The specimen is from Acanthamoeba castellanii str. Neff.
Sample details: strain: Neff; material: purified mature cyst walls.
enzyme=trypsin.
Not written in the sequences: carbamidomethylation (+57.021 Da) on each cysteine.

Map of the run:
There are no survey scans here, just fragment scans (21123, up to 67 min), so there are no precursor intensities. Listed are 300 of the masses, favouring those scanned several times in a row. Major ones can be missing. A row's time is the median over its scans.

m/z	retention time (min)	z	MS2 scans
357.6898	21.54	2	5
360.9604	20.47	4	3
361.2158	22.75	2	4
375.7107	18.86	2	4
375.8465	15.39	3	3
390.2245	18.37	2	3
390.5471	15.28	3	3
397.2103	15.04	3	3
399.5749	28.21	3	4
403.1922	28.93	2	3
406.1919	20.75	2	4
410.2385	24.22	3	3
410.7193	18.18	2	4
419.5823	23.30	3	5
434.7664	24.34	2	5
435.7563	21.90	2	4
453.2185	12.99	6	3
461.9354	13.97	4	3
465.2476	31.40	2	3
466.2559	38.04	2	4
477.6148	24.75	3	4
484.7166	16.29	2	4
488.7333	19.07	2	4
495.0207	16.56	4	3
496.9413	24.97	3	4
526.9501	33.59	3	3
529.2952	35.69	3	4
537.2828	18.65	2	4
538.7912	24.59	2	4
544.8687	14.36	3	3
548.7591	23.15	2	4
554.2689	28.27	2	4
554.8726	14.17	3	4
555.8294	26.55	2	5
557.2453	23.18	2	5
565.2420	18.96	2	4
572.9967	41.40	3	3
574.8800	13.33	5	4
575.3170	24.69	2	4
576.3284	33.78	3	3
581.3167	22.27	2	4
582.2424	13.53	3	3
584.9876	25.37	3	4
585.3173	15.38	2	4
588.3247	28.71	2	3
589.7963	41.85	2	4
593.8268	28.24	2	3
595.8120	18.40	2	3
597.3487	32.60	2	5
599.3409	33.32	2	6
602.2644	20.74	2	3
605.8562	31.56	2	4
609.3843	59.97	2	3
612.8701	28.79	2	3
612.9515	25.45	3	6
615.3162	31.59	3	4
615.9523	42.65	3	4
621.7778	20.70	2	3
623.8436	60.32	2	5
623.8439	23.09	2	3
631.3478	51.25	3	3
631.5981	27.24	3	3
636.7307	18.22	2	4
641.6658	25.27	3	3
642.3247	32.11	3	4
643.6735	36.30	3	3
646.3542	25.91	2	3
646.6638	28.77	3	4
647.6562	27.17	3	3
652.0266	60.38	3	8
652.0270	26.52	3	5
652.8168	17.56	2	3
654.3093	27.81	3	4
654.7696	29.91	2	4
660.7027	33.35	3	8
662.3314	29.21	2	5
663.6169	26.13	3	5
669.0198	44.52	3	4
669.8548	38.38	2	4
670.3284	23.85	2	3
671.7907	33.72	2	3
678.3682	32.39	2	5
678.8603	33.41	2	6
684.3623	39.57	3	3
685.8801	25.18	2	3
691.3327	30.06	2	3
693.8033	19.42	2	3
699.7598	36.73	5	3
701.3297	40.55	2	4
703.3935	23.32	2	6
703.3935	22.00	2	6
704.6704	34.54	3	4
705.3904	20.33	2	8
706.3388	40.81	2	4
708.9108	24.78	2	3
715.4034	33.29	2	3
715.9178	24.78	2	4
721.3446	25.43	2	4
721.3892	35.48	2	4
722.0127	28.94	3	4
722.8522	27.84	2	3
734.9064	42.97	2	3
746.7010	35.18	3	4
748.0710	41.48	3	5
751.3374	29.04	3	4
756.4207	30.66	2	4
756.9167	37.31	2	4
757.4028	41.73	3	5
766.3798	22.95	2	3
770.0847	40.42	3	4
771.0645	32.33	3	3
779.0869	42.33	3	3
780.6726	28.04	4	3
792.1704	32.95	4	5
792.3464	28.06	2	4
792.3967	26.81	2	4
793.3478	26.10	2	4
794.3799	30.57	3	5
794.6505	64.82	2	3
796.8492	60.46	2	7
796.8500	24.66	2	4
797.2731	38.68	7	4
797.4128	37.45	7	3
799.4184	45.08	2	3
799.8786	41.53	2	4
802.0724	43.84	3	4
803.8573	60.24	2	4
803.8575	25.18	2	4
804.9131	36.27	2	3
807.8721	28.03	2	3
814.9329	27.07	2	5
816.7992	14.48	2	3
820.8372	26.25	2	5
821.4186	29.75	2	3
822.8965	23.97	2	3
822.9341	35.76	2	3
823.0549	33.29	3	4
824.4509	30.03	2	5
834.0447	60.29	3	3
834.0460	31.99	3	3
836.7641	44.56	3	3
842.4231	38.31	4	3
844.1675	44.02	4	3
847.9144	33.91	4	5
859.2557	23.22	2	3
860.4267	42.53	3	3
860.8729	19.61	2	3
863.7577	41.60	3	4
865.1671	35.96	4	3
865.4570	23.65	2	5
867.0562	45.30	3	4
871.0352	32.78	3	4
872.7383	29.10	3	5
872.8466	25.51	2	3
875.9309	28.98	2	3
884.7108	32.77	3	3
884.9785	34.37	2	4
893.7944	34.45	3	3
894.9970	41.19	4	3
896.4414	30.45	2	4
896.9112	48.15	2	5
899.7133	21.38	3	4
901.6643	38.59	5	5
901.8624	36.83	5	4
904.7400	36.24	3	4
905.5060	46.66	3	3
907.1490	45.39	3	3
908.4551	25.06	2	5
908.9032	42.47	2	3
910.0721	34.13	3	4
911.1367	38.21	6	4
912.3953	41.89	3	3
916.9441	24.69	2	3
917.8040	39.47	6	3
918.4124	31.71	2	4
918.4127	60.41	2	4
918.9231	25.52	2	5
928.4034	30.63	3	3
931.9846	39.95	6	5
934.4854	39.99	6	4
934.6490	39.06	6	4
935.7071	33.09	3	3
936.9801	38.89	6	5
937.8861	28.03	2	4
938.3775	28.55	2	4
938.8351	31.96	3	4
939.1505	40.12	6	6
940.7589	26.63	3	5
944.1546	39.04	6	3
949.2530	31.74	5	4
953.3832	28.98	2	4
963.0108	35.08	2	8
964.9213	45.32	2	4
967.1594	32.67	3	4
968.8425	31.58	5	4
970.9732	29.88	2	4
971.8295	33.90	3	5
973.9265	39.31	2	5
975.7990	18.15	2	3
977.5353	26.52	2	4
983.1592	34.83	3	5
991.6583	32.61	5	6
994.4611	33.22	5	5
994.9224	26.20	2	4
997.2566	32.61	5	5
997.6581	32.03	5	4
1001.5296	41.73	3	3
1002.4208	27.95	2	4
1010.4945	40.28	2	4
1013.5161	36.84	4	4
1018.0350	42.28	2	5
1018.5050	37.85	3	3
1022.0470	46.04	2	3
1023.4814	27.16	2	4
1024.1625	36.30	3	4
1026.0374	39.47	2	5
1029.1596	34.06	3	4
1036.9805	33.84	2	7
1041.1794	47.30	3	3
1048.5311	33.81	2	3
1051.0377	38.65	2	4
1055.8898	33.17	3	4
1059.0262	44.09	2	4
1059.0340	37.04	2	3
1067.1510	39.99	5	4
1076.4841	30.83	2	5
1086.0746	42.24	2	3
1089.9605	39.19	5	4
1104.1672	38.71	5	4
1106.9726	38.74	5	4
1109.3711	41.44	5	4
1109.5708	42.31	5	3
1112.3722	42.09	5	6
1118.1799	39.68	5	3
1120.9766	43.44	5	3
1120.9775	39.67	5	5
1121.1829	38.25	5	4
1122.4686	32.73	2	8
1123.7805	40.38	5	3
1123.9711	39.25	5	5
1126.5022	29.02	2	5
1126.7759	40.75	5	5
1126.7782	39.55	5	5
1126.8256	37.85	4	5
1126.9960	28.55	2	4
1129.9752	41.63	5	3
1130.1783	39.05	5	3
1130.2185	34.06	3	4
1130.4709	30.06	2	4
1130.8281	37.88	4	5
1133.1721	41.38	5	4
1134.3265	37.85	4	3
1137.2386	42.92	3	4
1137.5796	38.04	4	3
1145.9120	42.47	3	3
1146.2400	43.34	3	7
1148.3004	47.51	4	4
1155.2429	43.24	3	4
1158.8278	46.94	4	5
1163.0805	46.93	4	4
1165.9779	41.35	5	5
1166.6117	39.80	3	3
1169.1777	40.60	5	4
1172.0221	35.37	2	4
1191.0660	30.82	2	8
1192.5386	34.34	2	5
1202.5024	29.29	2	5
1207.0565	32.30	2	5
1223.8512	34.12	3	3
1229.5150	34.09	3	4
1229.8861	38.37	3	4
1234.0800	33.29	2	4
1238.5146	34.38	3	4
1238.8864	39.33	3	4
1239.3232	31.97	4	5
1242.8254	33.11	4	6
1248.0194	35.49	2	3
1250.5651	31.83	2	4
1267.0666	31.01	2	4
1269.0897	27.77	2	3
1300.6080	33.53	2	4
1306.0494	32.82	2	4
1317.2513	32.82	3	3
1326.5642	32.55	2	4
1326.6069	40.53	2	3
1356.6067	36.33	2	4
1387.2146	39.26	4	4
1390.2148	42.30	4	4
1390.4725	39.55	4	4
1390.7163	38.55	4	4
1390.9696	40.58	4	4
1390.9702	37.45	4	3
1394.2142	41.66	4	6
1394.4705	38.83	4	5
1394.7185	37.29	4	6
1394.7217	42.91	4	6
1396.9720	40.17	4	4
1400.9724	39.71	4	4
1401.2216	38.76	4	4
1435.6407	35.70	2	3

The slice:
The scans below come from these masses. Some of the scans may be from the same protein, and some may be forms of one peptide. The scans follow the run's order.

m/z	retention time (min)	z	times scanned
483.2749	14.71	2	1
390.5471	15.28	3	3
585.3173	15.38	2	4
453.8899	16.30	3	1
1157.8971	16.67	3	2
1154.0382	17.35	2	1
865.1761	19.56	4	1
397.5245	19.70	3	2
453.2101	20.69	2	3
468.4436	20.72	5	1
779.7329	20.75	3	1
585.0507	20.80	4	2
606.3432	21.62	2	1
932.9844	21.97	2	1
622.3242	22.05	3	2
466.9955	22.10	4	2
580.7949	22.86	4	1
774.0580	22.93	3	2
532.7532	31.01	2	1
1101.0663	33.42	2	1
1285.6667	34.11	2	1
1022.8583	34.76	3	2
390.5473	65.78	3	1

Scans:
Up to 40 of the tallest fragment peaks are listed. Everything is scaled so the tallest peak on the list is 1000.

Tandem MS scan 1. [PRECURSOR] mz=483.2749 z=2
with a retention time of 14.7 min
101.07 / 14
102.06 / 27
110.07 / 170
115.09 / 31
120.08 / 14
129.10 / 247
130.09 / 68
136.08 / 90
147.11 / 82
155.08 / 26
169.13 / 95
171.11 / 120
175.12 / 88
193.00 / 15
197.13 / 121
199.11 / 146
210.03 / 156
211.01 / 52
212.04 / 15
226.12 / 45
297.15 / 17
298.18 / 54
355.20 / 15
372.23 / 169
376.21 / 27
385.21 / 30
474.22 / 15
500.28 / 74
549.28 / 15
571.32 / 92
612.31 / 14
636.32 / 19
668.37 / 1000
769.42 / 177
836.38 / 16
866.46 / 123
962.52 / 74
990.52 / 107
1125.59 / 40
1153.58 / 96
First choice: VPTPAGAPQK 99%
Fragment annotation: 101.07 (immonium Q), 129.10 (y1-H2O), 130.09 (y1-NH3), 147.11 (y1), 169.13 (a2), 171.11 (int PT-CO), 197.13 (b2), 199.11 (int PT), 226.12 (int PQ), 297.15 (int APQ), 298.18 (b3), 355.20 (y3-NH3), 372.23 (y3), 376.21 (y8-H2O²⁺), 385.21 (y8²⁺), 500.28 (y5), 571.32 (y6), 668.37 (y7), 769.42 (y8), 866.46 (y9)

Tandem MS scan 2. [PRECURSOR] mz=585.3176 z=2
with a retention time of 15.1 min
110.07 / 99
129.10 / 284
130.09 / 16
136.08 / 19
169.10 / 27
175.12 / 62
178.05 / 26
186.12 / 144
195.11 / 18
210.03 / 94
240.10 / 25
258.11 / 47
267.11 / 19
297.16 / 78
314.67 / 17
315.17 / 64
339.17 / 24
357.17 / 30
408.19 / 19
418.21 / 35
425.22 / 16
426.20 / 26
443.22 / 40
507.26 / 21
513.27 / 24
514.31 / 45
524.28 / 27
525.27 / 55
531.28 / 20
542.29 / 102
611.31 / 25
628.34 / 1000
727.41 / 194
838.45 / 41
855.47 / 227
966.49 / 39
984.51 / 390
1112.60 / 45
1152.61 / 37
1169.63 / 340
First choice: GKEQVPIGGER 99%
Fragment annotation: 169.10 (b2-NH3), 175.12 (y1), 186.12 (b2), 240.10 (int EQ-H2O), 258.11 (int EQ), 297.16 (b3-H2O), 314.67 (y6²⁺), 315.17 (b3), 339.17 (int EQV-H2O), 357.17 (int EQV), 418.21 (y4), 425.22 (b4-H2O), 426.20 (b4-NH3), 443.22 (b4), 524.28 (b5-H2O), 525.27 (b5-NH3), 531.28 (y5), 542.29 (b5), 611.31 (y6-NH3), 628.34 (y6), 727.41 (y7), 838.45 (y8-NH3), 855.47 (y8), 966.49 (y9-H2O), 984.51 (y9), 1112.60 (y10), 1169.63 (precursor)

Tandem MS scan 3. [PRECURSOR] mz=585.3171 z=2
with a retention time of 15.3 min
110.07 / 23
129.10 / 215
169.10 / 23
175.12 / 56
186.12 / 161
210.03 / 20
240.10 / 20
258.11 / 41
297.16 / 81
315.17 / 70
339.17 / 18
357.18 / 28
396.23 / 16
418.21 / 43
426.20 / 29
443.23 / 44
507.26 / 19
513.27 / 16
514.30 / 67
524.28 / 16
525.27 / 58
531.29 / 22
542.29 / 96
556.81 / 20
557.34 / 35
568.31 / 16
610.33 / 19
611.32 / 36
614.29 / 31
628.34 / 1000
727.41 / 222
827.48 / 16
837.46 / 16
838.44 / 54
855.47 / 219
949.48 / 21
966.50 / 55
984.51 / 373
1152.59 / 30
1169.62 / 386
Same precursor as scan 2 and at about the same time. The peaks in common include that scan's b5, y1, y4, y5, y6, y7, y8 and y9.
First choice: GKEQVPIGGER 99%
Fragment annotation: 169.10 (b2-NH3), 175.12 (y1), 186.12 (b2), 240.10 (int EQ-H2O), 258.11 (int EQ), 297.16 (b3-H2O), 315.17 (b3), 339.17 (int EQV-H2O), 357.18 (int EQV), 396.23 (b8-H2O²⁺), 418.21 (y4), 426.20 (b4-NH3), 443.23 (b4), 514.30 (a5), 524.28 (b5-H2O), 525.27 (b5-NH3), 531.29 (y5), 542.29 (b5), 556.81 (y10²⁺), 610.33 (y6-H2O), 611.32 (y6-NH3), 628.34 (y6), 727.41 (y7), 837.46 (y8-H2O), 838.44 (y8-NH3), 855.47 (y8), 966.50 (y9-H2O), 984.51 (y9), 1169.62 (precursor)

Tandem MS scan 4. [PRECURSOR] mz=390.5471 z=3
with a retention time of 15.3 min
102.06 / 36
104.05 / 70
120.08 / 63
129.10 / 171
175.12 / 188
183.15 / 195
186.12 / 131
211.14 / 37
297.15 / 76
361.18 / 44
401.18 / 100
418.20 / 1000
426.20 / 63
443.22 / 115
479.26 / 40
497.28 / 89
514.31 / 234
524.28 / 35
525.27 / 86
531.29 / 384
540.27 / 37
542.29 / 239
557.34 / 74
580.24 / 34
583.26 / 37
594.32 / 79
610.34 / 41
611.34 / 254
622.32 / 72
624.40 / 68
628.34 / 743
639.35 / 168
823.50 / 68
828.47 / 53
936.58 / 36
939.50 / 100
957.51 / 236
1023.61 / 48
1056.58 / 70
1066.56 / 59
Same neutral mass as scan 3, at another charge and at about the same time. Recurring here: scan 3's b2, b4, b5, y1, y4, y5 and y6.
First choice: GKEQVPIGGER 99%
Fragment annotation: 102.06 (immonium E), 175.12 (y1), 183.15 (int PI-CO), 186.12 (b2), 211.14 (int PI), 297.15 (b3-H2O), 361.18 (y3), 401.18 (y4-NH3), 418.20 (y4), 426.20 (b4-NH3), 443.22 (b4), 524.28 (b5-H2O), 525.27 (b5-NH3), 531.29 (y5), 542.29 (b5), 622.32 (b6-NH3), 628.34 (y6), 639.35 (b6)

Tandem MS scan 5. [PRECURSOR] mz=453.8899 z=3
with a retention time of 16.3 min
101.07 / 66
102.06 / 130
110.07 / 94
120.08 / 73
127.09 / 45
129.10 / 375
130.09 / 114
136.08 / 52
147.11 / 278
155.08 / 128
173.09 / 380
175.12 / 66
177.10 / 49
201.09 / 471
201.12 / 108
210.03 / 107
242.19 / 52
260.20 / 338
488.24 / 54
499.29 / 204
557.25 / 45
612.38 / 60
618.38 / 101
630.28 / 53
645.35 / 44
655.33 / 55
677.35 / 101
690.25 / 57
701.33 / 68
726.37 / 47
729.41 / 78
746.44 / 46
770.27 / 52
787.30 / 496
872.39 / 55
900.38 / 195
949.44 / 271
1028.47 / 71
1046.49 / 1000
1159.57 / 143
First choice: AELPGCNKDDIK 90%
Fragment annotation: 102.06 (immonium E), 127.09 (int PG-CO), 129.10 (y1-H2O), 130.09 (y1-NH3), 147.11 (y1), 155.08 (int PG), 173.09 (a2), 201.09 (b2), 242.19 (y2-H2O), 260.20 (y2), 557.25 (int PGCNK), 949.44 (y8), 1028.47 (y9-H2O), 1046.49 (y9), 1159.57 (y10)

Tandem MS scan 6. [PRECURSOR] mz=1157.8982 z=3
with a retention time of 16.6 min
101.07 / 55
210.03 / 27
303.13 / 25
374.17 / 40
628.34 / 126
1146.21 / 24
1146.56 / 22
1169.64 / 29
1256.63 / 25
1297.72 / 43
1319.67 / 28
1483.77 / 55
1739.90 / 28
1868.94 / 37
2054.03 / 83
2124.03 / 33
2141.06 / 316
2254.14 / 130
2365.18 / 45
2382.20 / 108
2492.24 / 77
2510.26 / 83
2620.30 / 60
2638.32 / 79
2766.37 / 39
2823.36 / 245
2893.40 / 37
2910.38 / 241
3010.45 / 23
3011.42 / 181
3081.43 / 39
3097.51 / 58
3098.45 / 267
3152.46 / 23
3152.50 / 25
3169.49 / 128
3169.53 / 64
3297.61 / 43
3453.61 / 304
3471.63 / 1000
First choice: SSQASTSGQEQQISGQE[+14.0157]QLGEKGKEQVPIGGER 20% / SSQASTSGQE[+14.0157]QQISGQEQLGEKGKEQVPIGGER 15%
Fragment annotation, assuming the first: 101.07 (immonium Q), 303.13 (b3), 374.17 (b4), 628.34 (y6), 1169.64 (y11), 1297.72 (y12), 1319.67 (y24²⁺), 1483.77 (y14), 2492.24 (y23-NH3), 2620.30 (y24-H2O), 2638.32 (y24), 2766.37 (y25), 2893.40 (y27-NH3), 3152.50 (y30-NH3), 3169.53 (y30), 3297.61 (b32)

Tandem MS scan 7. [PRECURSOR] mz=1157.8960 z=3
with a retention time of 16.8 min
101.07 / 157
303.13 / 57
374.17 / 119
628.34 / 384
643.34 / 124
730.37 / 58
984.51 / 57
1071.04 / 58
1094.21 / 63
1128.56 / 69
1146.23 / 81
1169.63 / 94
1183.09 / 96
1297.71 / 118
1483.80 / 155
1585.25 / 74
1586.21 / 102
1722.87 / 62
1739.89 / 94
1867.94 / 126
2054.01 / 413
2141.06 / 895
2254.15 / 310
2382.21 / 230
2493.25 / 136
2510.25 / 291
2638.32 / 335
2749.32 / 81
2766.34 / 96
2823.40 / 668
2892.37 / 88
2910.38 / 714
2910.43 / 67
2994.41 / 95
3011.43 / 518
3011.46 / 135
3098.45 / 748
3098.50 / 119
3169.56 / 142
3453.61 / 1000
First choice: SSQASTSGQEQQISGQE[+14.0157]QLGEKGKEQVPIGGER 15% / SSQASTSGQE[+14.0157]QQISGQEQLGEKGKEQVPIGGER 15%
Fragment annotation, assuming the first: 101.07 (immonium Q), 303.13 (b3), 374.17 (b4), 628.34 (y6), 984.51 (y9), 1169.63 (y11), 1297.71 (y12), 1483.80 (y14), 2638.32 (y24), 2749.32 (y25-NH3), 2823.40 (y26), 2910.43 (y27), 3011.46 (y28), 3098.50 (y29), 3169.56 (y30)

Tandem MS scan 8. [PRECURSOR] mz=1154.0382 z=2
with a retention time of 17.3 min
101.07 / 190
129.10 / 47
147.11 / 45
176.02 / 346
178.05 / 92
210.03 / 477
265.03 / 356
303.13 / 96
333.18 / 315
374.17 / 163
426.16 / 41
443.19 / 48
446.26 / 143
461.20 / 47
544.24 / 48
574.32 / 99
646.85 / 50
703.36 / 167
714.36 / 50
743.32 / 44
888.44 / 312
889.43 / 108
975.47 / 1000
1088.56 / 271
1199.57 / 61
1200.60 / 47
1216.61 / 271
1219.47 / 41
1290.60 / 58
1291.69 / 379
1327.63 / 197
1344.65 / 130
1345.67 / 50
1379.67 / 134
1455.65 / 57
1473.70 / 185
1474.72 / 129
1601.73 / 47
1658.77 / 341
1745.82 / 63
First choice: SSQASTSGQEQQISGQEQLGEK 99%
Fragment annotation: 101.07 (immonium Q), 129.10 (y1-H2O), 147.11 (y1), 303.13 (b3), 333.18 (y3), 374.17 (b4), 443.19 (b5-H2O), 446.26 (y4), 461.20 (b5), 544.24 (b6-H2O), 574.32 (y5), 703.36 (y6), 888.44 (y8), 975.47 (y9), 1088.56 (y10), 1199.57 (y11-NH3), 1216.61 (y11), 1327.63 (y12-NH3), 1473.70 (y13), 1658.77 (y15), 1745.82 (y16)

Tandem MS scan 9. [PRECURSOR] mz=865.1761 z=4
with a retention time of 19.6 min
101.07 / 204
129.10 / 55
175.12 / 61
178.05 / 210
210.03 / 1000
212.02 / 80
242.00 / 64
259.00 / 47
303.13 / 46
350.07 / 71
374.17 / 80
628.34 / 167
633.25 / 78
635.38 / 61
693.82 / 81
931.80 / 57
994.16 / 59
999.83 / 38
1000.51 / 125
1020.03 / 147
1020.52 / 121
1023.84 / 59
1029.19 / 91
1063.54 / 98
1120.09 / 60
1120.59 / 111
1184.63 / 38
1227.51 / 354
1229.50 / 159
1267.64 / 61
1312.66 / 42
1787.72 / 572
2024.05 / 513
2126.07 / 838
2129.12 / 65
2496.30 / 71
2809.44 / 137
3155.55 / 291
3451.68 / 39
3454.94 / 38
Relative to scan 8, this peptide measures about 1150.61 Da heavier. Shared peaks include scan 8's b3 and b4. Moved by the same mass: scan 8's y9 to 2126.07 (y20 here), y15 to 2809.44 (y26 here).
First choice: SSQASTSGQEQQISGQEQLGEKGKEQVPIGGER 90%
Fragment annotation: 101.07 (immonium Q), 175.12 (y1), 303.13 (b3), 374.17 (b4), 628.34 (y6), 999.83 (y28³⁺), 1020.03 (y19²⁺), 1063.54 (y20²⁺), 1120.09 (y21²⁺), 1120.59 (y21²⁺ isotope), 1312.66 (y24²⁺), 2126.07 (y20), 2809.44 (y26), 3155.55 (y30)

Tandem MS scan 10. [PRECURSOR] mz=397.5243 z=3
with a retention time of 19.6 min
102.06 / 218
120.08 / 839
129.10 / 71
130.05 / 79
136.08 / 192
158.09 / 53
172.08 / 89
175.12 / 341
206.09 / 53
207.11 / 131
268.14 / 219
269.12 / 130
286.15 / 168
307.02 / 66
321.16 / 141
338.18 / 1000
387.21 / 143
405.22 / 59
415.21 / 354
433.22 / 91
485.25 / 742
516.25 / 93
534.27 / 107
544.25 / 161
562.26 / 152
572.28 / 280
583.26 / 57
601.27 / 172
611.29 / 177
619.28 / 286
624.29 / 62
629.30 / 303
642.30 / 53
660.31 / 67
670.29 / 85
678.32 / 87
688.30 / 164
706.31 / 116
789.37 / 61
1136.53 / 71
First choice: ERFEGSFYR 99%
Fragment annotation: 102.06 (a1), 120.08 (immonium F), 136.08 (immonium Y), 158.09 (y1-NH3), 175.12 (y1), 268.14 (b2-H2O), 269.12 (b2-NH3), 286.15 (b2), 321.16 (y2-NH3), 338.18 (y2), 405.22 (a3), 415.21 (b3-H2O), 433.22 (b3), 485.25 (y3), 534.27 (a4), 544.25 (b4-H2O), 562.26 (b4), 572.28 (y4), 601.27 (b5-H2O), 611.29 (y5-H2O), 619.28 (b5), 629.30 (y5), 678.32 (a6), 688.30 (b6-H2O), 706.31 (b6)

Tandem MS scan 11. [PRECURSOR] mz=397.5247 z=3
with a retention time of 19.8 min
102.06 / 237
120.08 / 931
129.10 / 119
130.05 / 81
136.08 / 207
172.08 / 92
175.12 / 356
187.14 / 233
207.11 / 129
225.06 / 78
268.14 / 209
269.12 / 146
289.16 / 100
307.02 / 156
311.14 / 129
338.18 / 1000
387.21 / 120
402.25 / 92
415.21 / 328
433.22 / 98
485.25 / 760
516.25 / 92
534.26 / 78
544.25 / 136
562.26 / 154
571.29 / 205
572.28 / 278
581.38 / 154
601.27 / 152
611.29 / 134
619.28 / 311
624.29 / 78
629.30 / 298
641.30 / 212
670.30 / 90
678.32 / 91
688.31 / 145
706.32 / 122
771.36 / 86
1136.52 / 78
Same precursor as scan 10 and at about the same time. Recurring here: that scan's b4, b5, b6, y1, y2, y3, y4 and y5.
First choice: ERFEGSFYR 99%
Fragment annotation: 102.06 (a1), 120.08 (immonium F), 136.08 (immonium Y), 175.12 (y1), 268.14 (b2-H2O), 269.12 (b2-NH3), 311.14 (int FY), 338.18 (y2), 415.21 (b3-H2O), 433.22 (b3), 485.25 (y3), 534.26 (a4), 544.25 (b4-H2O), 562.26 (b4), 572.28 (y4), 601.27 (b5-H2O), 611.29 (y5-H2O), 619.28 (b5), 629.30 (y5), 678.32 (a6), 688.31 (b6-H2O), 706.32 (b6)

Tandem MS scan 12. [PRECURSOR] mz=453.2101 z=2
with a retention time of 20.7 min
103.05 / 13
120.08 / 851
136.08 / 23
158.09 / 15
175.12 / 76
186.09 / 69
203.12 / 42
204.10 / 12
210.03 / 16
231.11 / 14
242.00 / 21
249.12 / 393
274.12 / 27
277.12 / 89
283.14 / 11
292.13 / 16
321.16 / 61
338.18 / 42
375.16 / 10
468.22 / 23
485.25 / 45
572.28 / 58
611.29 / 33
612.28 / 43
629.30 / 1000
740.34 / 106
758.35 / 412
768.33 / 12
Relative to scan 10, this peptide measures about 285.15 Da lighter. Recurring here: scan 10's y1, y2, y3, y4 and y5. Moved by the same mass: scan 10's b4 to 277.12 (b2 here).
First choice: FEGSFYR 99%
Fragment annotation: 120.08 (immonium F), 136.08 (immonium Y), 158.09 (y1-NH3), 175.12 (y1), 249.12 (a2), 274.12 (int GSF-H2O), 277.12 (b2), 292.13 (int GSF), 321.16 (y2-NH3), 338.18 (y2), 468.22 (y3-NH3), 485.25 (y3), 572.28 (y4), 611.29 (y5-H2O), 612.28 (y5-NH3), 629.30 (y5), 740.34 (y6-H2O), 758.35 (y6)

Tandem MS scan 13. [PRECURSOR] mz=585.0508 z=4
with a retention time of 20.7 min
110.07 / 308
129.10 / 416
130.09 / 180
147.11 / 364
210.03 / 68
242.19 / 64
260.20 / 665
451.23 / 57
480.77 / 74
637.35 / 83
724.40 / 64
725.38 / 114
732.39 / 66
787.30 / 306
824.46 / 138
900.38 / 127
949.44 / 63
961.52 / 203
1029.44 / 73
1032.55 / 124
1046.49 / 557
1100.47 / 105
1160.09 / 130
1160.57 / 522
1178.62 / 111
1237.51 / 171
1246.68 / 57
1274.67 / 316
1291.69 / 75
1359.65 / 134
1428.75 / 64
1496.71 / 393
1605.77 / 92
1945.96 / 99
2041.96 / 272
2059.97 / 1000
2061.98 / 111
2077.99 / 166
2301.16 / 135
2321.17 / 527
Against scan 5, this peptide measures about 977.53 Da heavier. Shared peaks include that scan's y1, y2, y8 and y9. Moved by the same mass: scan 5's b2 to 1178.62 (b11 here).
First choice: QTDKGLVVHAELPGCNKDDIK 90%
Fragment annotation: 110.07 (immonium H), 129.10 (y1-H2O), 130.09 (y1-NH3), 147.11 (y1), 242.19 (y2-H2O), 260.20 (y2), 451.23 (int HAEL), 480.77 (b9-H2O²⁺), 637.35 (b12-H2O²⁺), 724.40 (b7-H2O), 725.38 (b7-NH3), 732.39 (y6), 824.46 (b8-NH3), 949.44 (y8), 961.52 (b9-NH3), 1032.55 (b10-NH3), 1046.49 (y9), 1178.62 (b11), 1274.67 (b12-NH3), 1291.69 (b12), 1359.65 (y12), 1428.75 (b14-NH3), 1496.71 (y13), 1945.96 (b18-NH3), 2059.97 (b19-H2O), 2077.99 (b19)

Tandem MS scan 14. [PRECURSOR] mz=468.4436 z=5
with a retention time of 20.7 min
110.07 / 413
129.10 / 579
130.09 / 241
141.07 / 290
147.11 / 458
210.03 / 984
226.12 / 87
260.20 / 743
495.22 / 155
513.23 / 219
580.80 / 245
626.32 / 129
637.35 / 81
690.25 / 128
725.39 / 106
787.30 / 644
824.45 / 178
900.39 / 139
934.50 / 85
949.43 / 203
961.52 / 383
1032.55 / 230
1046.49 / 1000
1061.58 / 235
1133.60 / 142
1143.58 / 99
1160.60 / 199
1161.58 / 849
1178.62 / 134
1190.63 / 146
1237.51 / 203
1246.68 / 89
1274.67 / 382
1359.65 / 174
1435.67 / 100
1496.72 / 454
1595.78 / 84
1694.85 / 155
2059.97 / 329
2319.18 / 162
First choice: QTDKGLVVHAELPGCNKDDIK with an M+1 precursor 90%
Fragment annotation: 110.07 (immonium H), 129.10 (y1-H2O), 130.09 (y1-NH3), 147.11 (y1), 260.20 (y2), 513.23 (b5-NH3), 580.80 (b11-H2O²⁺), 626.32 (b6-NH3), 637.35 (b12-H2O²⁺), 725.39 (b7-NH3), 824.45 (b8-NH3), 949.43 (y8), 961.52 (b9-NH3), 1032.55 (b10-NH3), 1046.49 (y9), 1160.60 (b11-H2O), 1161.58 (b11-NH3), 1178.62 (b11), 1274.67 (b12-NH3), 1359.65 (y12), 1496.72 (y13), 1595.78 (y14), 1694.85 (y15), 2059.97 (b19-H2O)

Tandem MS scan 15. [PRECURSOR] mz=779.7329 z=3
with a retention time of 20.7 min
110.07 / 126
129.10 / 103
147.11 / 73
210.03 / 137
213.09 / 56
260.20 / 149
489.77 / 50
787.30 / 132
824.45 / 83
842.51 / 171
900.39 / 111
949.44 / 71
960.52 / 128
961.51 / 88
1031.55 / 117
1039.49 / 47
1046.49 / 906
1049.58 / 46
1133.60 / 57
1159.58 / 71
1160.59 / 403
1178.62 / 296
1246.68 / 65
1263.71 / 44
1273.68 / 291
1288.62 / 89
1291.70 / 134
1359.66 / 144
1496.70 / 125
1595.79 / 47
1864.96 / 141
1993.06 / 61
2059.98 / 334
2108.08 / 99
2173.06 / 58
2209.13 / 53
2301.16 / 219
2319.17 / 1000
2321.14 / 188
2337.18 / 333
The same neutral mass as scan 13, at another charge and at about the same time. Shared peaks include scan 13's b11, b12, y1, y2, y8, y9, y12 and y13.
First choice: QTDKGLVVHAELPGCNKDDIK 99%
Fragment annotation: 110.07 (immonium H), 129.10 (y1-H2O), 147.11 (y1), 213.09 (b2-NH3), 260.20 (y2), 489.77 (b9²⁺), 824.45 (b8-NH3), 949.44 (y8), 960.52 (b9-H2O), 961.51 (b9-NH3), 1046.49 (y9), 1049.58 (b10), 1159.58 (y10), 1178.62 (b11), 1263.71 (a12), 1273.68 (b12-H2O), 1288.62 (y11), 1291.70 (b12), 1359.66 (y12), 1496.70 (y13), 1595.79 (y14), 1864.96 (y17), 1993.06 (y18), 2059.98 (b19-H2O), 2108.08 (y19), 2173.06 (b20-H2O), 2209.13 (y20), 2337.18 (precursor)

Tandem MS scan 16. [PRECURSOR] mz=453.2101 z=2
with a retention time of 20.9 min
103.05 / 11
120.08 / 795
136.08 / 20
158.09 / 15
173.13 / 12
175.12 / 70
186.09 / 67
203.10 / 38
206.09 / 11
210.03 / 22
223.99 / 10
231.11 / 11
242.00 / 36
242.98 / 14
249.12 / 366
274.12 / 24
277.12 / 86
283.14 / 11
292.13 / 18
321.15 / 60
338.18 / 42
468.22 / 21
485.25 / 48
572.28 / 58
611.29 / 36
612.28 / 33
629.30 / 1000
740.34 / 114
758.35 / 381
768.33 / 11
The same precursor as scan 12 and at about the same time. Recurring here: scan 12's b2, y1, y2, y3, y4, y5 and y6.
First choice: FEGSFYR 99%
Fragment annotation: 120.08 (immonium F), 136.08 (immonium Y), 158.09 (y1-NH3), 175.12 (y1), 249.12 (a2), 274.12 (int GSF-H2O), 277.12 (b2), 292.13 (int GSF), 321.15 (y2-NH3), 338.18 (y2), 468.22 (y3-NH3), 485.25 (y3), 572.28 (y4), 611.29 (y5-H2O), 612.28 (y5-NH3), 629.30 (y5), 740.34 (y6-H2O), 758.35 (y6)

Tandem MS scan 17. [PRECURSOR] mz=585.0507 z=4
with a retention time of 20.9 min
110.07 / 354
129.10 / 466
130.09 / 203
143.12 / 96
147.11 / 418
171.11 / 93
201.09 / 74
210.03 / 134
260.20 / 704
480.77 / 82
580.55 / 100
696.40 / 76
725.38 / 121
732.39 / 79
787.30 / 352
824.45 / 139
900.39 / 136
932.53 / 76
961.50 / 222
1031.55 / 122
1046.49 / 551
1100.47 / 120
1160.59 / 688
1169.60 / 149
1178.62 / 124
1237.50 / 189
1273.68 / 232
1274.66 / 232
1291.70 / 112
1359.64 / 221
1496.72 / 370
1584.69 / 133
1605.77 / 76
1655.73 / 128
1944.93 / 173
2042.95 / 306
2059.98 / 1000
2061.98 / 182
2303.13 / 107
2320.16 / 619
The same precursor as scan 13 and at about the same time. The peaks in common include scan 13's b11, b12, y1, y2, y6, y9 and y13.
First choice: QTDKGLVVHAELPGCNKDDIK 90%
Fragment annotation: 110.07 (immonium H), 129.10 (y1-H2O), 130.09 (y1-NH3), 143.12 (int GL-CO), 147.11 (y1), 171.11 (int GL), 201.09 (int AE), 260.20 (y2), 480.77 (b9-H2O²⁺), 580.55 (precursor-H2O⁴⁺), 725.38 (b7-NH3), 732.39 (y6), 824.45 (b8-NH3), 961.50 (b9-NH3), 1046.49 (y9), 1178.62 (b11), 1274.66 (b12-NH3), 1291.70 (b12), 1496.72 (y13), 2059.98 (b19-H2O)

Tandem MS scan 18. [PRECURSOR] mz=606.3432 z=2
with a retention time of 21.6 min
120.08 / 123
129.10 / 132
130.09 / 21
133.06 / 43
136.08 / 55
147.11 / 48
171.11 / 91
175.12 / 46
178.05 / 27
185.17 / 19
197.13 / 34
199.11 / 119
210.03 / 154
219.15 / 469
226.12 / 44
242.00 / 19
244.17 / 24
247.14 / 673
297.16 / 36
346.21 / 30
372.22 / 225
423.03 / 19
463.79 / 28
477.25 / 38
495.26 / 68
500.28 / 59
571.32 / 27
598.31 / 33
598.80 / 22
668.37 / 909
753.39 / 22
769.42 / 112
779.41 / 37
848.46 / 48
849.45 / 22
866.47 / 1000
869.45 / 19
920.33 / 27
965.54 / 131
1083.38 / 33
Relative to scan 1, the neutral mass is about 246.14 Da heavier. Shared peaks include that scan's y1, y3, y5, y6, y7 and y9.
First choice: VFVPTPAGAPQK 99%
Fragment annotation: 120.08 (immonium F), 129.10 (y1-H2O), 130.09 (y1-NH3), 147.11 (y1), 171.11 (int PT-CO), 197.13 (int VP), 199.11 (int PT), 219.15 (a2), 226.12 (int PQ), 247.14 (b2), 297.16 (int APQ), 346.21 (b3), 372.22 (y3), 495.26 (int PTPAGA), 500.28 (y5), 571.32 (y6), 668.37 (y7), 769.42 (b8), 848.46 (y9-H2O), 849.45 (y9-NH3), 866.47 (y9), 965.54 (y10)

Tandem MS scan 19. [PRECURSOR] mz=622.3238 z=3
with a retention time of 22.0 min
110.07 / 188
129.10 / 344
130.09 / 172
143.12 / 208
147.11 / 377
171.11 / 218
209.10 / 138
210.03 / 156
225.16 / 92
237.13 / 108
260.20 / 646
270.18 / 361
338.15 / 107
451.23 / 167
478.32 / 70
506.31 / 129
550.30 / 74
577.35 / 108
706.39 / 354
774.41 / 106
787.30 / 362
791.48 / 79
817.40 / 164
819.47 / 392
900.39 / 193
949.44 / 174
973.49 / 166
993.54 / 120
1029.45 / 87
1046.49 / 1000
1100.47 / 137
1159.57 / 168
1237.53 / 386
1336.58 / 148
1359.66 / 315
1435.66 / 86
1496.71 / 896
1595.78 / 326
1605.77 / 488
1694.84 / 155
Relative to scan 17, the neutral mass is about 472.22 Da lighter. The peaks in common include that scan's y1, y2, y9 and y13. Moved by the same mass: scan 17's b11 to 706.39 (b7 here), b12 to 819.47 (b8 here).
First choice: GLVVHAELPGCNKDDIK 99%
Fragment annotation: 110.07 (immonium H), 129.10 (y1-H2O), 130.09 (y1-NH3), 143.12 (a2), 147.11 (y1), 171.11 (b2), 209.10 (int HA), 237.13 (int VH), 260.20 (y2), 270.18 (b3), 338.15 (int HAE), 451.23 (int HAEL), 478.32 (a5), 506.31 (b5), 577.35 (b6), 706.39 (b7), 791.48 (a8), 819.47 (b8), 949.44 (y8), 1046.49 (y9), 1159.57 (y10), 1359.66 (y12), 1496.71 (y13), 1595.78 (y14), 1605.77 (b15), 1694.84 (y15)

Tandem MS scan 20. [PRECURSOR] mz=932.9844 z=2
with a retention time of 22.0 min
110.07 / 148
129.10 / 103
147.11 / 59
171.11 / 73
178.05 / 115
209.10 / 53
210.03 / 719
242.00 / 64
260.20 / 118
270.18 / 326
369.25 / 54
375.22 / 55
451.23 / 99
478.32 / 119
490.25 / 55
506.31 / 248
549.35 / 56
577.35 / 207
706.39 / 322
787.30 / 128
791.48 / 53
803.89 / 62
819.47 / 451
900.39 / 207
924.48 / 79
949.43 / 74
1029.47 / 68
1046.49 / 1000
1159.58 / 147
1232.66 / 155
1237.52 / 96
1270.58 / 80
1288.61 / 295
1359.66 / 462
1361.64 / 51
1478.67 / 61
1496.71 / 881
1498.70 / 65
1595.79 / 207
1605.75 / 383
The same neutral mass as scan 19, in a different charge state and at about the same time. Shared peaks include scan 19's y1, y2, y8, y9, y10, y12, y13 and y14.
First choice: GLVVHAELPGCNKDDIK 99%
Fragment annotation: 110.07 (immonium H), 129.10 (y1-H2O), 147.11 (y1), 171.11 (b2), 209.10 (int HA), 260.20 (y2), 270.18 (b3), 369.25 (b4), 375.22 (y3), 451.23 (int HAEL), 490.25 (y4), 506.31 (b5), 549.35 (a6), 577.35 (b6), 706.39 (b7), 791.48 (a8), 819.47 (b8), 924.48 (precursor-NH3²⁺), 949.43 (y8), 1029.47 (y9-NH3), 1046.49 (y9), 1159.58 (y10), 1288.61 (y11), 1359.66 (y12), 1496.71 (y13), 1595.79 (y14), 1605.75 (b15)

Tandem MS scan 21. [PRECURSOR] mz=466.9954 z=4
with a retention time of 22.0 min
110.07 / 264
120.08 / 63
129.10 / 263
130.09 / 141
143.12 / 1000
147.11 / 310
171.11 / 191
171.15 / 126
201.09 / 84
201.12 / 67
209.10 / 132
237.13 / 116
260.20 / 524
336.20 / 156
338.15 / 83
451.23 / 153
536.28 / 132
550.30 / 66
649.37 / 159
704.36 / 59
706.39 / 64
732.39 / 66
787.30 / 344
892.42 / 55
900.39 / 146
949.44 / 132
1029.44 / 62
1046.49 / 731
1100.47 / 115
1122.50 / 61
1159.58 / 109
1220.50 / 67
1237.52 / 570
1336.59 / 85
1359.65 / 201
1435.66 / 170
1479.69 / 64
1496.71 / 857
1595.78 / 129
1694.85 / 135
The same neutral mass as scan 20, in a different charge state and at about the same time. The peaks in common include scan 20's y1, y2, y8, y9, y10, y12, y13 and y14.
First choice: GLVVHAELPGCNKDDIK 99%
Fragment annotation: 110.07 (immonium H), 129.10 (y1-H2O), 130.09 (y1-NH3), 143.12 (a2), 147.11 (y1), 171.11 (b2), 201.09 (int AE), 209.10 (int HA), 237.13 (int VH), 260.20 (y2), 336.20 (int VVH), 338.15 (int HAE), 451.23 (int HAEL), 706.39 (b7), 732.39 (y6), 892.42 (y7), 949.44 (y8), 1046.49 (y9), 1159.58 (y10), 1359.65 (y12), 1479.69 (y13-NH3), 1496.71 (y13), 1595.78 (y14), 1694.85 (y15)

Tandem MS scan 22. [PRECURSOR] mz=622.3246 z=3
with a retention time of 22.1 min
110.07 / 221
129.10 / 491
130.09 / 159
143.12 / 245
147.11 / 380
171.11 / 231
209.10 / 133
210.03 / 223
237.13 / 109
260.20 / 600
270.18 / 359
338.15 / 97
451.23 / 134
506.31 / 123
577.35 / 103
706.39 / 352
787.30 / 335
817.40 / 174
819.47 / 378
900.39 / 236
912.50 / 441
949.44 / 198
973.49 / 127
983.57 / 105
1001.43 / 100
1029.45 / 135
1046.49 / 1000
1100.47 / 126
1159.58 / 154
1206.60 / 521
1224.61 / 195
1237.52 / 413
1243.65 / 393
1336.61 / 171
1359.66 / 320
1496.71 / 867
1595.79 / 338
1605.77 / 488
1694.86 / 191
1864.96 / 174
The same neutral mass as scan 21, at another charge and at about the same time. Shared peaks include that scan's y2, y8, y9, y10, y12, y13, y14 and y15.
First choice: GLVVHAELPGCNKDDIK 99%
Fragment annotation: 110.07 (immonium H), 129.10 (y1-H2O), 130.09 (y1-NH3), 143.12 (a2), 147.11 (y1), 171.11 (b2), 209.10 (int HA), 237.13 (int VH), 260.20 (y2), 270.18 (b3), 338.15 (int HAE), 451.23 (int HAEL), 506.31 (b5), 577.35 (b6), 706.39 (b7), 819.47 (b8), 949.44 (y8), 1046.49 (y9), 1159.58 (y10), 1359.66 (y12), 1496.71 (y13), 1595.79 (y14), 1605.77 (b15), 1694.86 (y15), 1864.96 (precursor)

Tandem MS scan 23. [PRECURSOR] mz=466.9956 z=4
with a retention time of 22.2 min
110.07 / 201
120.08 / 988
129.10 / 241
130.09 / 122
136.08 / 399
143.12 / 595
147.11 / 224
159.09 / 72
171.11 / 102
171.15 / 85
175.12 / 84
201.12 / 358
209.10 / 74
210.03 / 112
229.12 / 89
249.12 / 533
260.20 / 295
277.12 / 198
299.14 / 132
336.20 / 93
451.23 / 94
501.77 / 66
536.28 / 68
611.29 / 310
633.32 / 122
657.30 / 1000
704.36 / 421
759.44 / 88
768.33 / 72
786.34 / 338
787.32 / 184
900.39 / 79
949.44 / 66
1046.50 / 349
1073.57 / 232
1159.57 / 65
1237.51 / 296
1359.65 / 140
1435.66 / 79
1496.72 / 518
The same precursor as scan 21 and at about the same time. Shared peaks include that scan's b2, y1, y2, y8, y9, y10, y12 and y13.
First choice: GLVVHAELPGCNKDDIK 99%
Fragment annotation: 110.07 (immonium H), 129.10 (y1-H2O), 130.09 (y1-NH3), 143.12 (a2), 147.11 (y1), 171.11 (b2), 260.20 (y2), 336.20 (int VVH), 451.23 (int HAEL), 949.44 (y8), 1046.50 (y9), 1159.57 (y10), 1359.65 (y12), 1496.72 (y13)

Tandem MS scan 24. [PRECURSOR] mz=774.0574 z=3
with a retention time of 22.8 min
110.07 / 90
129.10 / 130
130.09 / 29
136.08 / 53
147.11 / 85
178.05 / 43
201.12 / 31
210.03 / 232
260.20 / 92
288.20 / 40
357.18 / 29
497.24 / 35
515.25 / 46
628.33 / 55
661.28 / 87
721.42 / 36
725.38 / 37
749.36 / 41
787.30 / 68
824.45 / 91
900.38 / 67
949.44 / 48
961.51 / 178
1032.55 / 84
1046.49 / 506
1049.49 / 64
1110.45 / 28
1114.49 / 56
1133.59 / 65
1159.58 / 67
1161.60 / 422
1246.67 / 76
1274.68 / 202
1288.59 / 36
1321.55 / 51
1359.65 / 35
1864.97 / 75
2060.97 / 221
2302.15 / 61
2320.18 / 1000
Relative to scan 17, this peptide measures about 17.02 Da lighter. The peaks in common include scan 17's y1, y2 and y9. Moved by the same mass: scan 17's b11 to 1161.60, b12 to 1274.68.
First choice: [-17.0265]-QTDKGLVVHAELPGCNKDDIK 99%
Fragment annotation: 110.07 (immonium H), 129.10 (y1-H2O), 130.09 (y1-NH3), 147.11 (y1), 260.20 (y2), 725.38 (b7), 824.45 (b8), 949.44 (y8), 961.51 (b9), 1032.55 (b10), 1046.49 (y9), 1133.59 (a11), 1159.58 (y10), 1161.60 (b11), 1274.68 (b12), 1359.65 (y12), 1864.97 (y17), 2060.97 (b19)

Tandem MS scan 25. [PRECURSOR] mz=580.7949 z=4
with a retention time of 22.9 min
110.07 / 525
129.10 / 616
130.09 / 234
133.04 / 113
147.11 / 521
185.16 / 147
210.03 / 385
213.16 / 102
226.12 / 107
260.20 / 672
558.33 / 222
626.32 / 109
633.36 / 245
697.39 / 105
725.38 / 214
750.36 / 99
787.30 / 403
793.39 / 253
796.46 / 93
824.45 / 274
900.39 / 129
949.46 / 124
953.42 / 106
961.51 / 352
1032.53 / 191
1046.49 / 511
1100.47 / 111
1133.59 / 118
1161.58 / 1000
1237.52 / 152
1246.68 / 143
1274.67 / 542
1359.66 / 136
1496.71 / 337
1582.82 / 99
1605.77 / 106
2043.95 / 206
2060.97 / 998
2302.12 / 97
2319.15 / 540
Same neutral mass as scan 24, in a different charge state and at about the same time. The peaks in common include that scan's b9, b11, b12, b19, y1, y2, y9 and y12.
First choice: [-17.0265]-QTDKGLVVHAELPGCNKDDIK 90%
Fragment annotation: 110.07 (immonium H), 129.10 (y1-H2O), 130.09 (y1-NH3), 133.04 (immonium C(cam)), 147.11 (y1), 185.16 (int LV-CO), 213.16 (int LV), 260.20 (y2), 626.32 (b6), 697.39 (a7), 725.38 (b7), 796.46 (a8), 824.45 (b8), 961.51 (b9), 1046.49 (y9), 1133.59 (a11), 1161.58 (b11), 1246.68 (a12), 1274.67 (b12), 1359.66 (y12), 1496.71 (y13), 2043.95 (b19-NH3), 2060.97 (b19)

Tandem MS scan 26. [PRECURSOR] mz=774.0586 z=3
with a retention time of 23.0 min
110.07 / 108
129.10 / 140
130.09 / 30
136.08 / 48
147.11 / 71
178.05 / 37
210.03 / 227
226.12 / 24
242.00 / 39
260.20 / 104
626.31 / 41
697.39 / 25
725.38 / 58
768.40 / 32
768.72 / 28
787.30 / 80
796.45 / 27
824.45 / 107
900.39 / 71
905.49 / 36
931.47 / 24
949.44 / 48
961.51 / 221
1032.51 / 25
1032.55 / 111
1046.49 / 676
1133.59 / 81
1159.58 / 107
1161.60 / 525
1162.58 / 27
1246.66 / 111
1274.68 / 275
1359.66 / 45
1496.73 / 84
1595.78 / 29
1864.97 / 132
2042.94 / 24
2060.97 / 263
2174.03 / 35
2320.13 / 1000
Same neutral mass as scan 25, at another charge and at about the same time. The peaks in common include scan 25's b11, b12, b19, y1, y2, y9, y12 and y13.
First choice: [-17.0265]-QTDKGLVVHAELPGCNKDDIK 99%
Fragment annotation: 110.07 (immonium H), 129.10 (y1-H2O), 130.09 (y1-NH3), 147.11 (y1), 260.20 (y2), 626.31 (b6), 697.39 (a7), 725.38 (b7), 796.45 (a8), 824.45 (b8), 949.44 (y8), 961.51 (b9), 1032.55 (b10), 1046.49 (y9), 1133.59 (a11), 1159.58 (y10), 1161.60 (b11), 1274.68 (b12), 1359.66 (y12), 1496.73 (y13), 1595.78 (y14), 1864.97 (y17), 2060.97 (b19)

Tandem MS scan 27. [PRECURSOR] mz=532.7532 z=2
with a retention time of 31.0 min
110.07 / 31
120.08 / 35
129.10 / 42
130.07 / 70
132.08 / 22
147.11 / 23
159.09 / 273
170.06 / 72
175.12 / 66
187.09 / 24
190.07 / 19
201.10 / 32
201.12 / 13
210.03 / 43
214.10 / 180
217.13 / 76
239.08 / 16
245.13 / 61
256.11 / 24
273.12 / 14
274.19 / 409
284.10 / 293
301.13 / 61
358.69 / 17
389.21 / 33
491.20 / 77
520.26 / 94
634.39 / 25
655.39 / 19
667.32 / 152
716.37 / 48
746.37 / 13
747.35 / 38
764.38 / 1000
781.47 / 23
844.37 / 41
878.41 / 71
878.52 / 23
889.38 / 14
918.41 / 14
First choice: WNPFMDVR 99%
Fragment annotation: 120.08 (immonium F), 159.09 (immonium W), 175.12 (y1), 217.13 (int PF-CO), 245.13 (int PF), 274.19 (y2), 284.10 (b2-NH3), 301.13 (b2), 389.21 (y3), 491.20 (int PFMD), 520.26 (y4), 667.32 (y5), 746.37 (y6-H2O), 747.35 (y6-NH3), 764.38 (y6)

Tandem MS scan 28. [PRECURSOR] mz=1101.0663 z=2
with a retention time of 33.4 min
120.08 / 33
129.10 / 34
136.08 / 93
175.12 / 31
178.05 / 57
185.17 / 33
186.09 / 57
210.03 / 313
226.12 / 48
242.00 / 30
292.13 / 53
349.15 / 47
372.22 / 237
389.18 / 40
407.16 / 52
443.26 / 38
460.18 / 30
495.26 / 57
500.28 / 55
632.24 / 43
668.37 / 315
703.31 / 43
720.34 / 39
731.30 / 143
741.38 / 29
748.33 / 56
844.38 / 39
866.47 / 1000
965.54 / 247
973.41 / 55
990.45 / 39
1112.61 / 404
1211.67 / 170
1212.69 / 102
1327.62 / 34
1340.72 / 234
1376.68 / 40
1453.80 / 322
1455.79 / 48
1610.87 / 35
Compared with scan 18, this peptide measures about 989.45 Da heavier. Recurring here: scan 18's y3, y5, y7, y9 and y10.
First choice: ANYQDGVLEVFVPTPAGAPQK 99%
Fragment annotation: 120.08 (immonium F), 129.10 (y1-H2O), 136.08 (immonium Y), 186.09 (b2), 226.12 (int PQ), 292.13 (int YQ), 349.15 (b3), 372.22 (y3), 407.16 (int YQD), 443.26 (y4), 460.18 (b4-NH3), 495.26 (int PTPAGA), 500.28 (y5), 632.24 (b6-NH3), 668.37 (y7), 731.30 (b7-NH3), 748.33 (b7), 844.38 (b8-NH3), 866.47 (y9), 965.54 (y10), 990.45 (b9), 1112.61 (y11), 1211.67 (y12), 1340.72 (y13), 1453.80 (y14)

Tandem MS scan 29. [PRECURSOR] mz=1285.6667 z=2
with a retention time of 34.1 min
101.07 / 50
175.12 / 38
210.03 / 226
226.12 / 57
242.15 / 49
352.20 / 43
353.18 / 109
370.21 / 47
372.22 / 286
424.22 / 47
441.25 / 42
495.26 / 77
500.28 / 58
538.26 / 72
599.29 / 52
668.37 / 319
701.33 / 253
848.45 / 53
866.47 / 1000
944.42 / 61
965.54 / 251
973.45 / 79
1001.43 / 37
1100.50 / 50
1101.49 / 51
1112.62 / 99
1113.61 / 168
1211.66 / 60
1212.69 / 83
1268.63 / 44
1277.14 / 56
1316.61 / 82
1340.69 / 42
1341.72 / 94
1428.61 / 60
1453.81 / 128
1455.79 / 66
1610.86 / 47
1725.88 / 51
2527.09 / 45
Against scan 28, the neutral mass is about 369.20 Da heavier. The peaks in common include that scan's y3, y5, y7, y9, y10, y11 and y14.
First choice: QIQANYQDGVLEVFVPTPAGAPQK 99%
Fragment annotation: 101.07 (a1), 226.12 (int PQ), 242.15 (b2), 352.20 (b3-H2O), 353.18 (b3-NH3), 370.21 (b3), 372.22 (y3), 424.22 (b4-NH3), 441.25 (b4), 495.26 (int PTPAGA), 500.28 (y5), 538.26 (b5-NH3), 668.37 (y7), 701.33 (b6-NH3), 866.47 (y9), 944.42 (b8-NH3), 965.54 (y10), 1001.43 (b9-NH3), 1100.50 (b10-NH3), 1112.62 (y11), 1453.81 (y14)

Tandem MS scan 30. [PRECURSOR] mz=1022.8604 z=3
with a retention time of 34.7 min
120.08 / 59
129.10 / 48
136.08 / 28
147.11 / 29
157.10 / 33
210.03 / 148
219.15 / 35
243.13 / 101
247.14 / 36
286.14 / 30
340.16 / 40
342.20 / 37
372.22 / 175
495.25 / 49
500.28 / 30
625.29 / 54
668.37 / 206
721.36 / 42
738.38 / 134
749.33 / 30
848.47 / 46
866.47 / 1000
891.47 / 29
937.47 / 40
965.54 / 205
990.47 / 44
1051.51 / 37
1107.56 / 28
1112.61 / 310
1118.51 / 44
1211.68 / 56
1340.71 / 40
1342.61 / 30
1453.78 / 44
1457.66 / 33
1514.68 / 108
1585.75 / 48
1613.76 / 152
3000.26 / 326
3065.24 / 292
Compared with scan 29, this peptide measures about 496.24 Da heavier. Recurring here: that scan's y3, y5, y7, y9, y10 and y11. Moved by the same mass: scan 29's b2 to 738.38 (b7 here), b4 to 937.47 (b9 here).
First choice: GVEPNQIQANYQDGVLEVFVPTPAGAPQK 99%
Fragment annotation: 120.08 (immonium F), 129.10 (a2), 136.08 (immonium Y), 147.11 (y1), 157.10 (b2), 219.15 (int VF-CO), 243.13 (int LE), 247.14 (int VF), 286.14 (b3), 340.16 (int PNQ), 342.20 (int VLE), 372.22 (y3), 495.25 (int PTPAGA), 500.28 (y5), 625.29 (b6), 668.37 (y7), 721.36 (b7-NH3), 738.38 (b7), 848.47 (y9-H2O), 866.47 (y9), 937.47 (b9), 965.54 (y10), 1051.51 (b10), 1112.61 (y11), 1211.68 (y12), 1340.71 (y13), 1457.66 (b13), 1514.68 (b14), 1585.75 (a15), 1613.76 (b15)

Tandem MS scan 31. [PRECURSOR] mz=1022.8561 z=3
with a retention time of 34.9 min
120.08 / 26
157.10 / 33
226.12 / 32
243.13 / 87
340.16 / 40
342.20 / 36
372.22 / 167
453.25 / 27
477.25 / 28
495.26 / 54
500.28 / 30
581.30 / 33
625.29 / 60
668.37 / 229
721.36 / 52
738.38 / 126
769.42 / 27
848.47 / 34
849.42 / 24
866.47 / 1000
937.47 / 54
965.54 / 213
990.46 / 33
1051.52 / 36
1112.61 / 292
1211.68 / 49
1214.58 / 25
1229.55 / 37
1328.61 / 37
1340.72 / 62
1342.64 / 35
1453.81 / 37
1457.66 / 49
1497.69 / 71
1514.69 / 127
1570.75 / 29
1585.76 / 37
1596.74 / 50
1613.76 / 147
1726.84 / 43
The same precursor as scan 30 and at about the same time. The peaks in common include that scan's y3, y5, y7, y9, y10, y11, y12 and y13.
First choice: GVEPNQIQANYQDGVLEVFVPTPAGAPQK 99%
Fragment annotation: 120.08 (immonium F), 157.10 (b2), 226.12 (int PQ), 243.13 (int LE), 340.16 (int PNQ), 342.20 (int VLE), 372.22 (y3), 453.25 (int PNQI), 495.26 (int PTPAGA), 500.28 (y5), 581.30 (int PNQIQ), 625.29 (b6), 668.37 (y7), 721.36 (b7-NH3), 738.38 (b7), 769.42 (y8), 866.47 (y9), 937.47 (b9), 965.54 (y10), 1051.52 (b10), 1112.61 (y11), 1211.68 (y12), 1214.58 (b11), 1340.72 (y13), 1342.64 (b12), 1453.81 (y14), 1457.66 (b13), 1514.69 (b14), 1585.76 (a15), 1596.74 (b15-NH3), 1613.76 (b15), 1726.84 (b16)

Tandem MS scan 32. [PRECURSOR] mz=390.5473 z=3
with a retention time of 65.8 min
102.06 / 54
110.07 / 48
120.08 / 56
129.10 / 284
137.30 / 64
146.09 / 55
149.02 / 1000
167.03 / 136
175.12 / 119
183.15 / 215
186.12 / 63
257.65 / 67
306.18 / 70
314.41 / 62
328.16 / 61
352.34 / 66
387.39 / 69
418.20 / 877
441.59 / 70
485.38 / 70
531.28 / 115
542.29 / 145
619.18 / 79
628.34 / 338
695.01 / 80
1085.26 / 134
Same neutral mass as scan 3, in a different charge state, but 51 min later. The peaks in common include scan 3's b2, b5, y1, y4, y5 and y6.
First choice: GKEQVPIGGER 99%
Fragment annotation: 102.06 (immonium E), 175.12 (y1), 186.12 (b2), 418.20 (y4), 531.28 (y5), 542.29 (b5), 628.34 (y6)

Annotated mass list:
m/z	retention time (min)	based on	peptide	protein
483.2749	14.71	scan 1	VPTPAGAPQK	Hsp20/alpha crystallin superfamily protein (L8GQ10)
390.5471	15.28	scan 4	GKEQVPIGGER	Hsp20/alpha crystallin superfamily protein (L8GQ10)
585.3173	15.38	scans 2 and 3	GKEQVPIGGER	Hsp20/alpha crystallin superfamily protein (L8GQ10)
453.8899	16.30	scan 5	AELPGCNKDDIK	Hsp20/alpha crystallin superfamily protein (L8GQ10)
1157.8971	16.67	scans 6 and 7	SSQASTSGQEQQISGQE[+14.0157]QLGEKGKEQVPIGGER (only a guess)	Hsp20/alpha crystallin superfamily protein (L8GQ10), if the peptide is right
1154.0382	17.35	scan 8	SSQASTSGQEQQISGQEQLGEK	Hsp20/alpha crystallin superfamily protein (L8GQ10)
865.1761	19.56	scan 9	SSQASTSGQEQQISGQEQLGEKGKEQVPIGGER	Hsp20/alpha crystallin superfamily protein (L8GQ10)
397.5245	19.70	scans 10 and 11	ERFEGSFYR	Hsp20/alpha crystallin superfamily protein (L8GQ10)
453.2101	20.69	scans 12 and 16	FEGSFYR	Hsp20/alpha crystallin superfamily protein (L8GQ10)
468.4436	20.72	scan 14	QTDKGLVVHAELPGCNKDDIK with an M+1 precursor	Hsp20/alpha crystallin superfamily protein (L8GQ10)
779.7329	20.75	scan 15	QTDKGLVVHAELPGCNKDDIK	Hsp20/alpha crystallin superfamily protein (L8GQ10)
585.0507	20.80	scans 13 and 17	QTDKGLVVHAELPGCNKDDIK	Hsp20/alpha crystallin superfamily protein (L8GQ10)
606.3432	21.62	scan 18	VFVPTPAGAPQK	Hsp20/alpha crystallin superfamily protein (L8GQ10)
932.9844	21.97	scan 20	GLVVHAELPGCNKDDIK	Hsp20/alpha crystallin superfamily protein (L8GQ10)
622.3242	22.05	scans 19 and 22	GLVVHAELPGCNKDDIK	Hsp20/alpha crystallin superfamily protein (L8GQ10)
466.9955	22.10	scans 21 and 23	GLVVHAELPGCNKDDIK	Hsp20/alpha crystallin superfamily protein (L8GQ10)
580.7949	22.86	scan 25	[-17.0265]-QTDKGLVVHAELPGCNKDDIK	Hsp20/alpha crystallin superfamily protein (L8GQ10)
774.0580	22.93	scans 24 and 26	[-17.0265]-QTDKGLVVHAELPGCNKDDIK	Hsp20/alpha crystallin superfamily protein (L8GQ10)
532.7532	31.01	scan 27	WNPFMDVR	Hsp20/alpha crystallin superfamily protein (L8GQ10)
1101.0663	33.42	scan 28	ANYQDGVLEVFVPTPAGAPQK	Hsp20/alpha crystallin superfamily protein (L8GQ10)
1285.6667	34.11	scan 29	QIQANYQDGVLEVFVPTPAGAPQK	Hsp20/alpha crystallin superfamily protein (L8GQ10)
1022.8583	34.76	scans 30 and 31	GVEPNQIQANYQDGVLEVFVPTPAGAPQK	Hsp20/alpha crystallin superfamily protein (L8GQ10)
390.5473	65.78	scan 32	GKEQVPIGGER	Hsp20/alpha crystallin superfamily protein (L8GQ10)

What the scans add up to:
- Scans 1, 2, 3, 4, 5, 8, 9, 10, 11, 12, 13, 14, 15, 16, 17, 18, 19, 20, 21, 22, 23, 24, 25, 26, 27, 28, 29, 30, 31 and 32: 14 peptides of Hsp20/alpha crystallin superfamily protein (ACA1_390590, L8GQ10). These scans cover residues 72-100, 129-137, 144-172 and 179-211 of its 214 residues. Scans 6 and 7 may belong here too.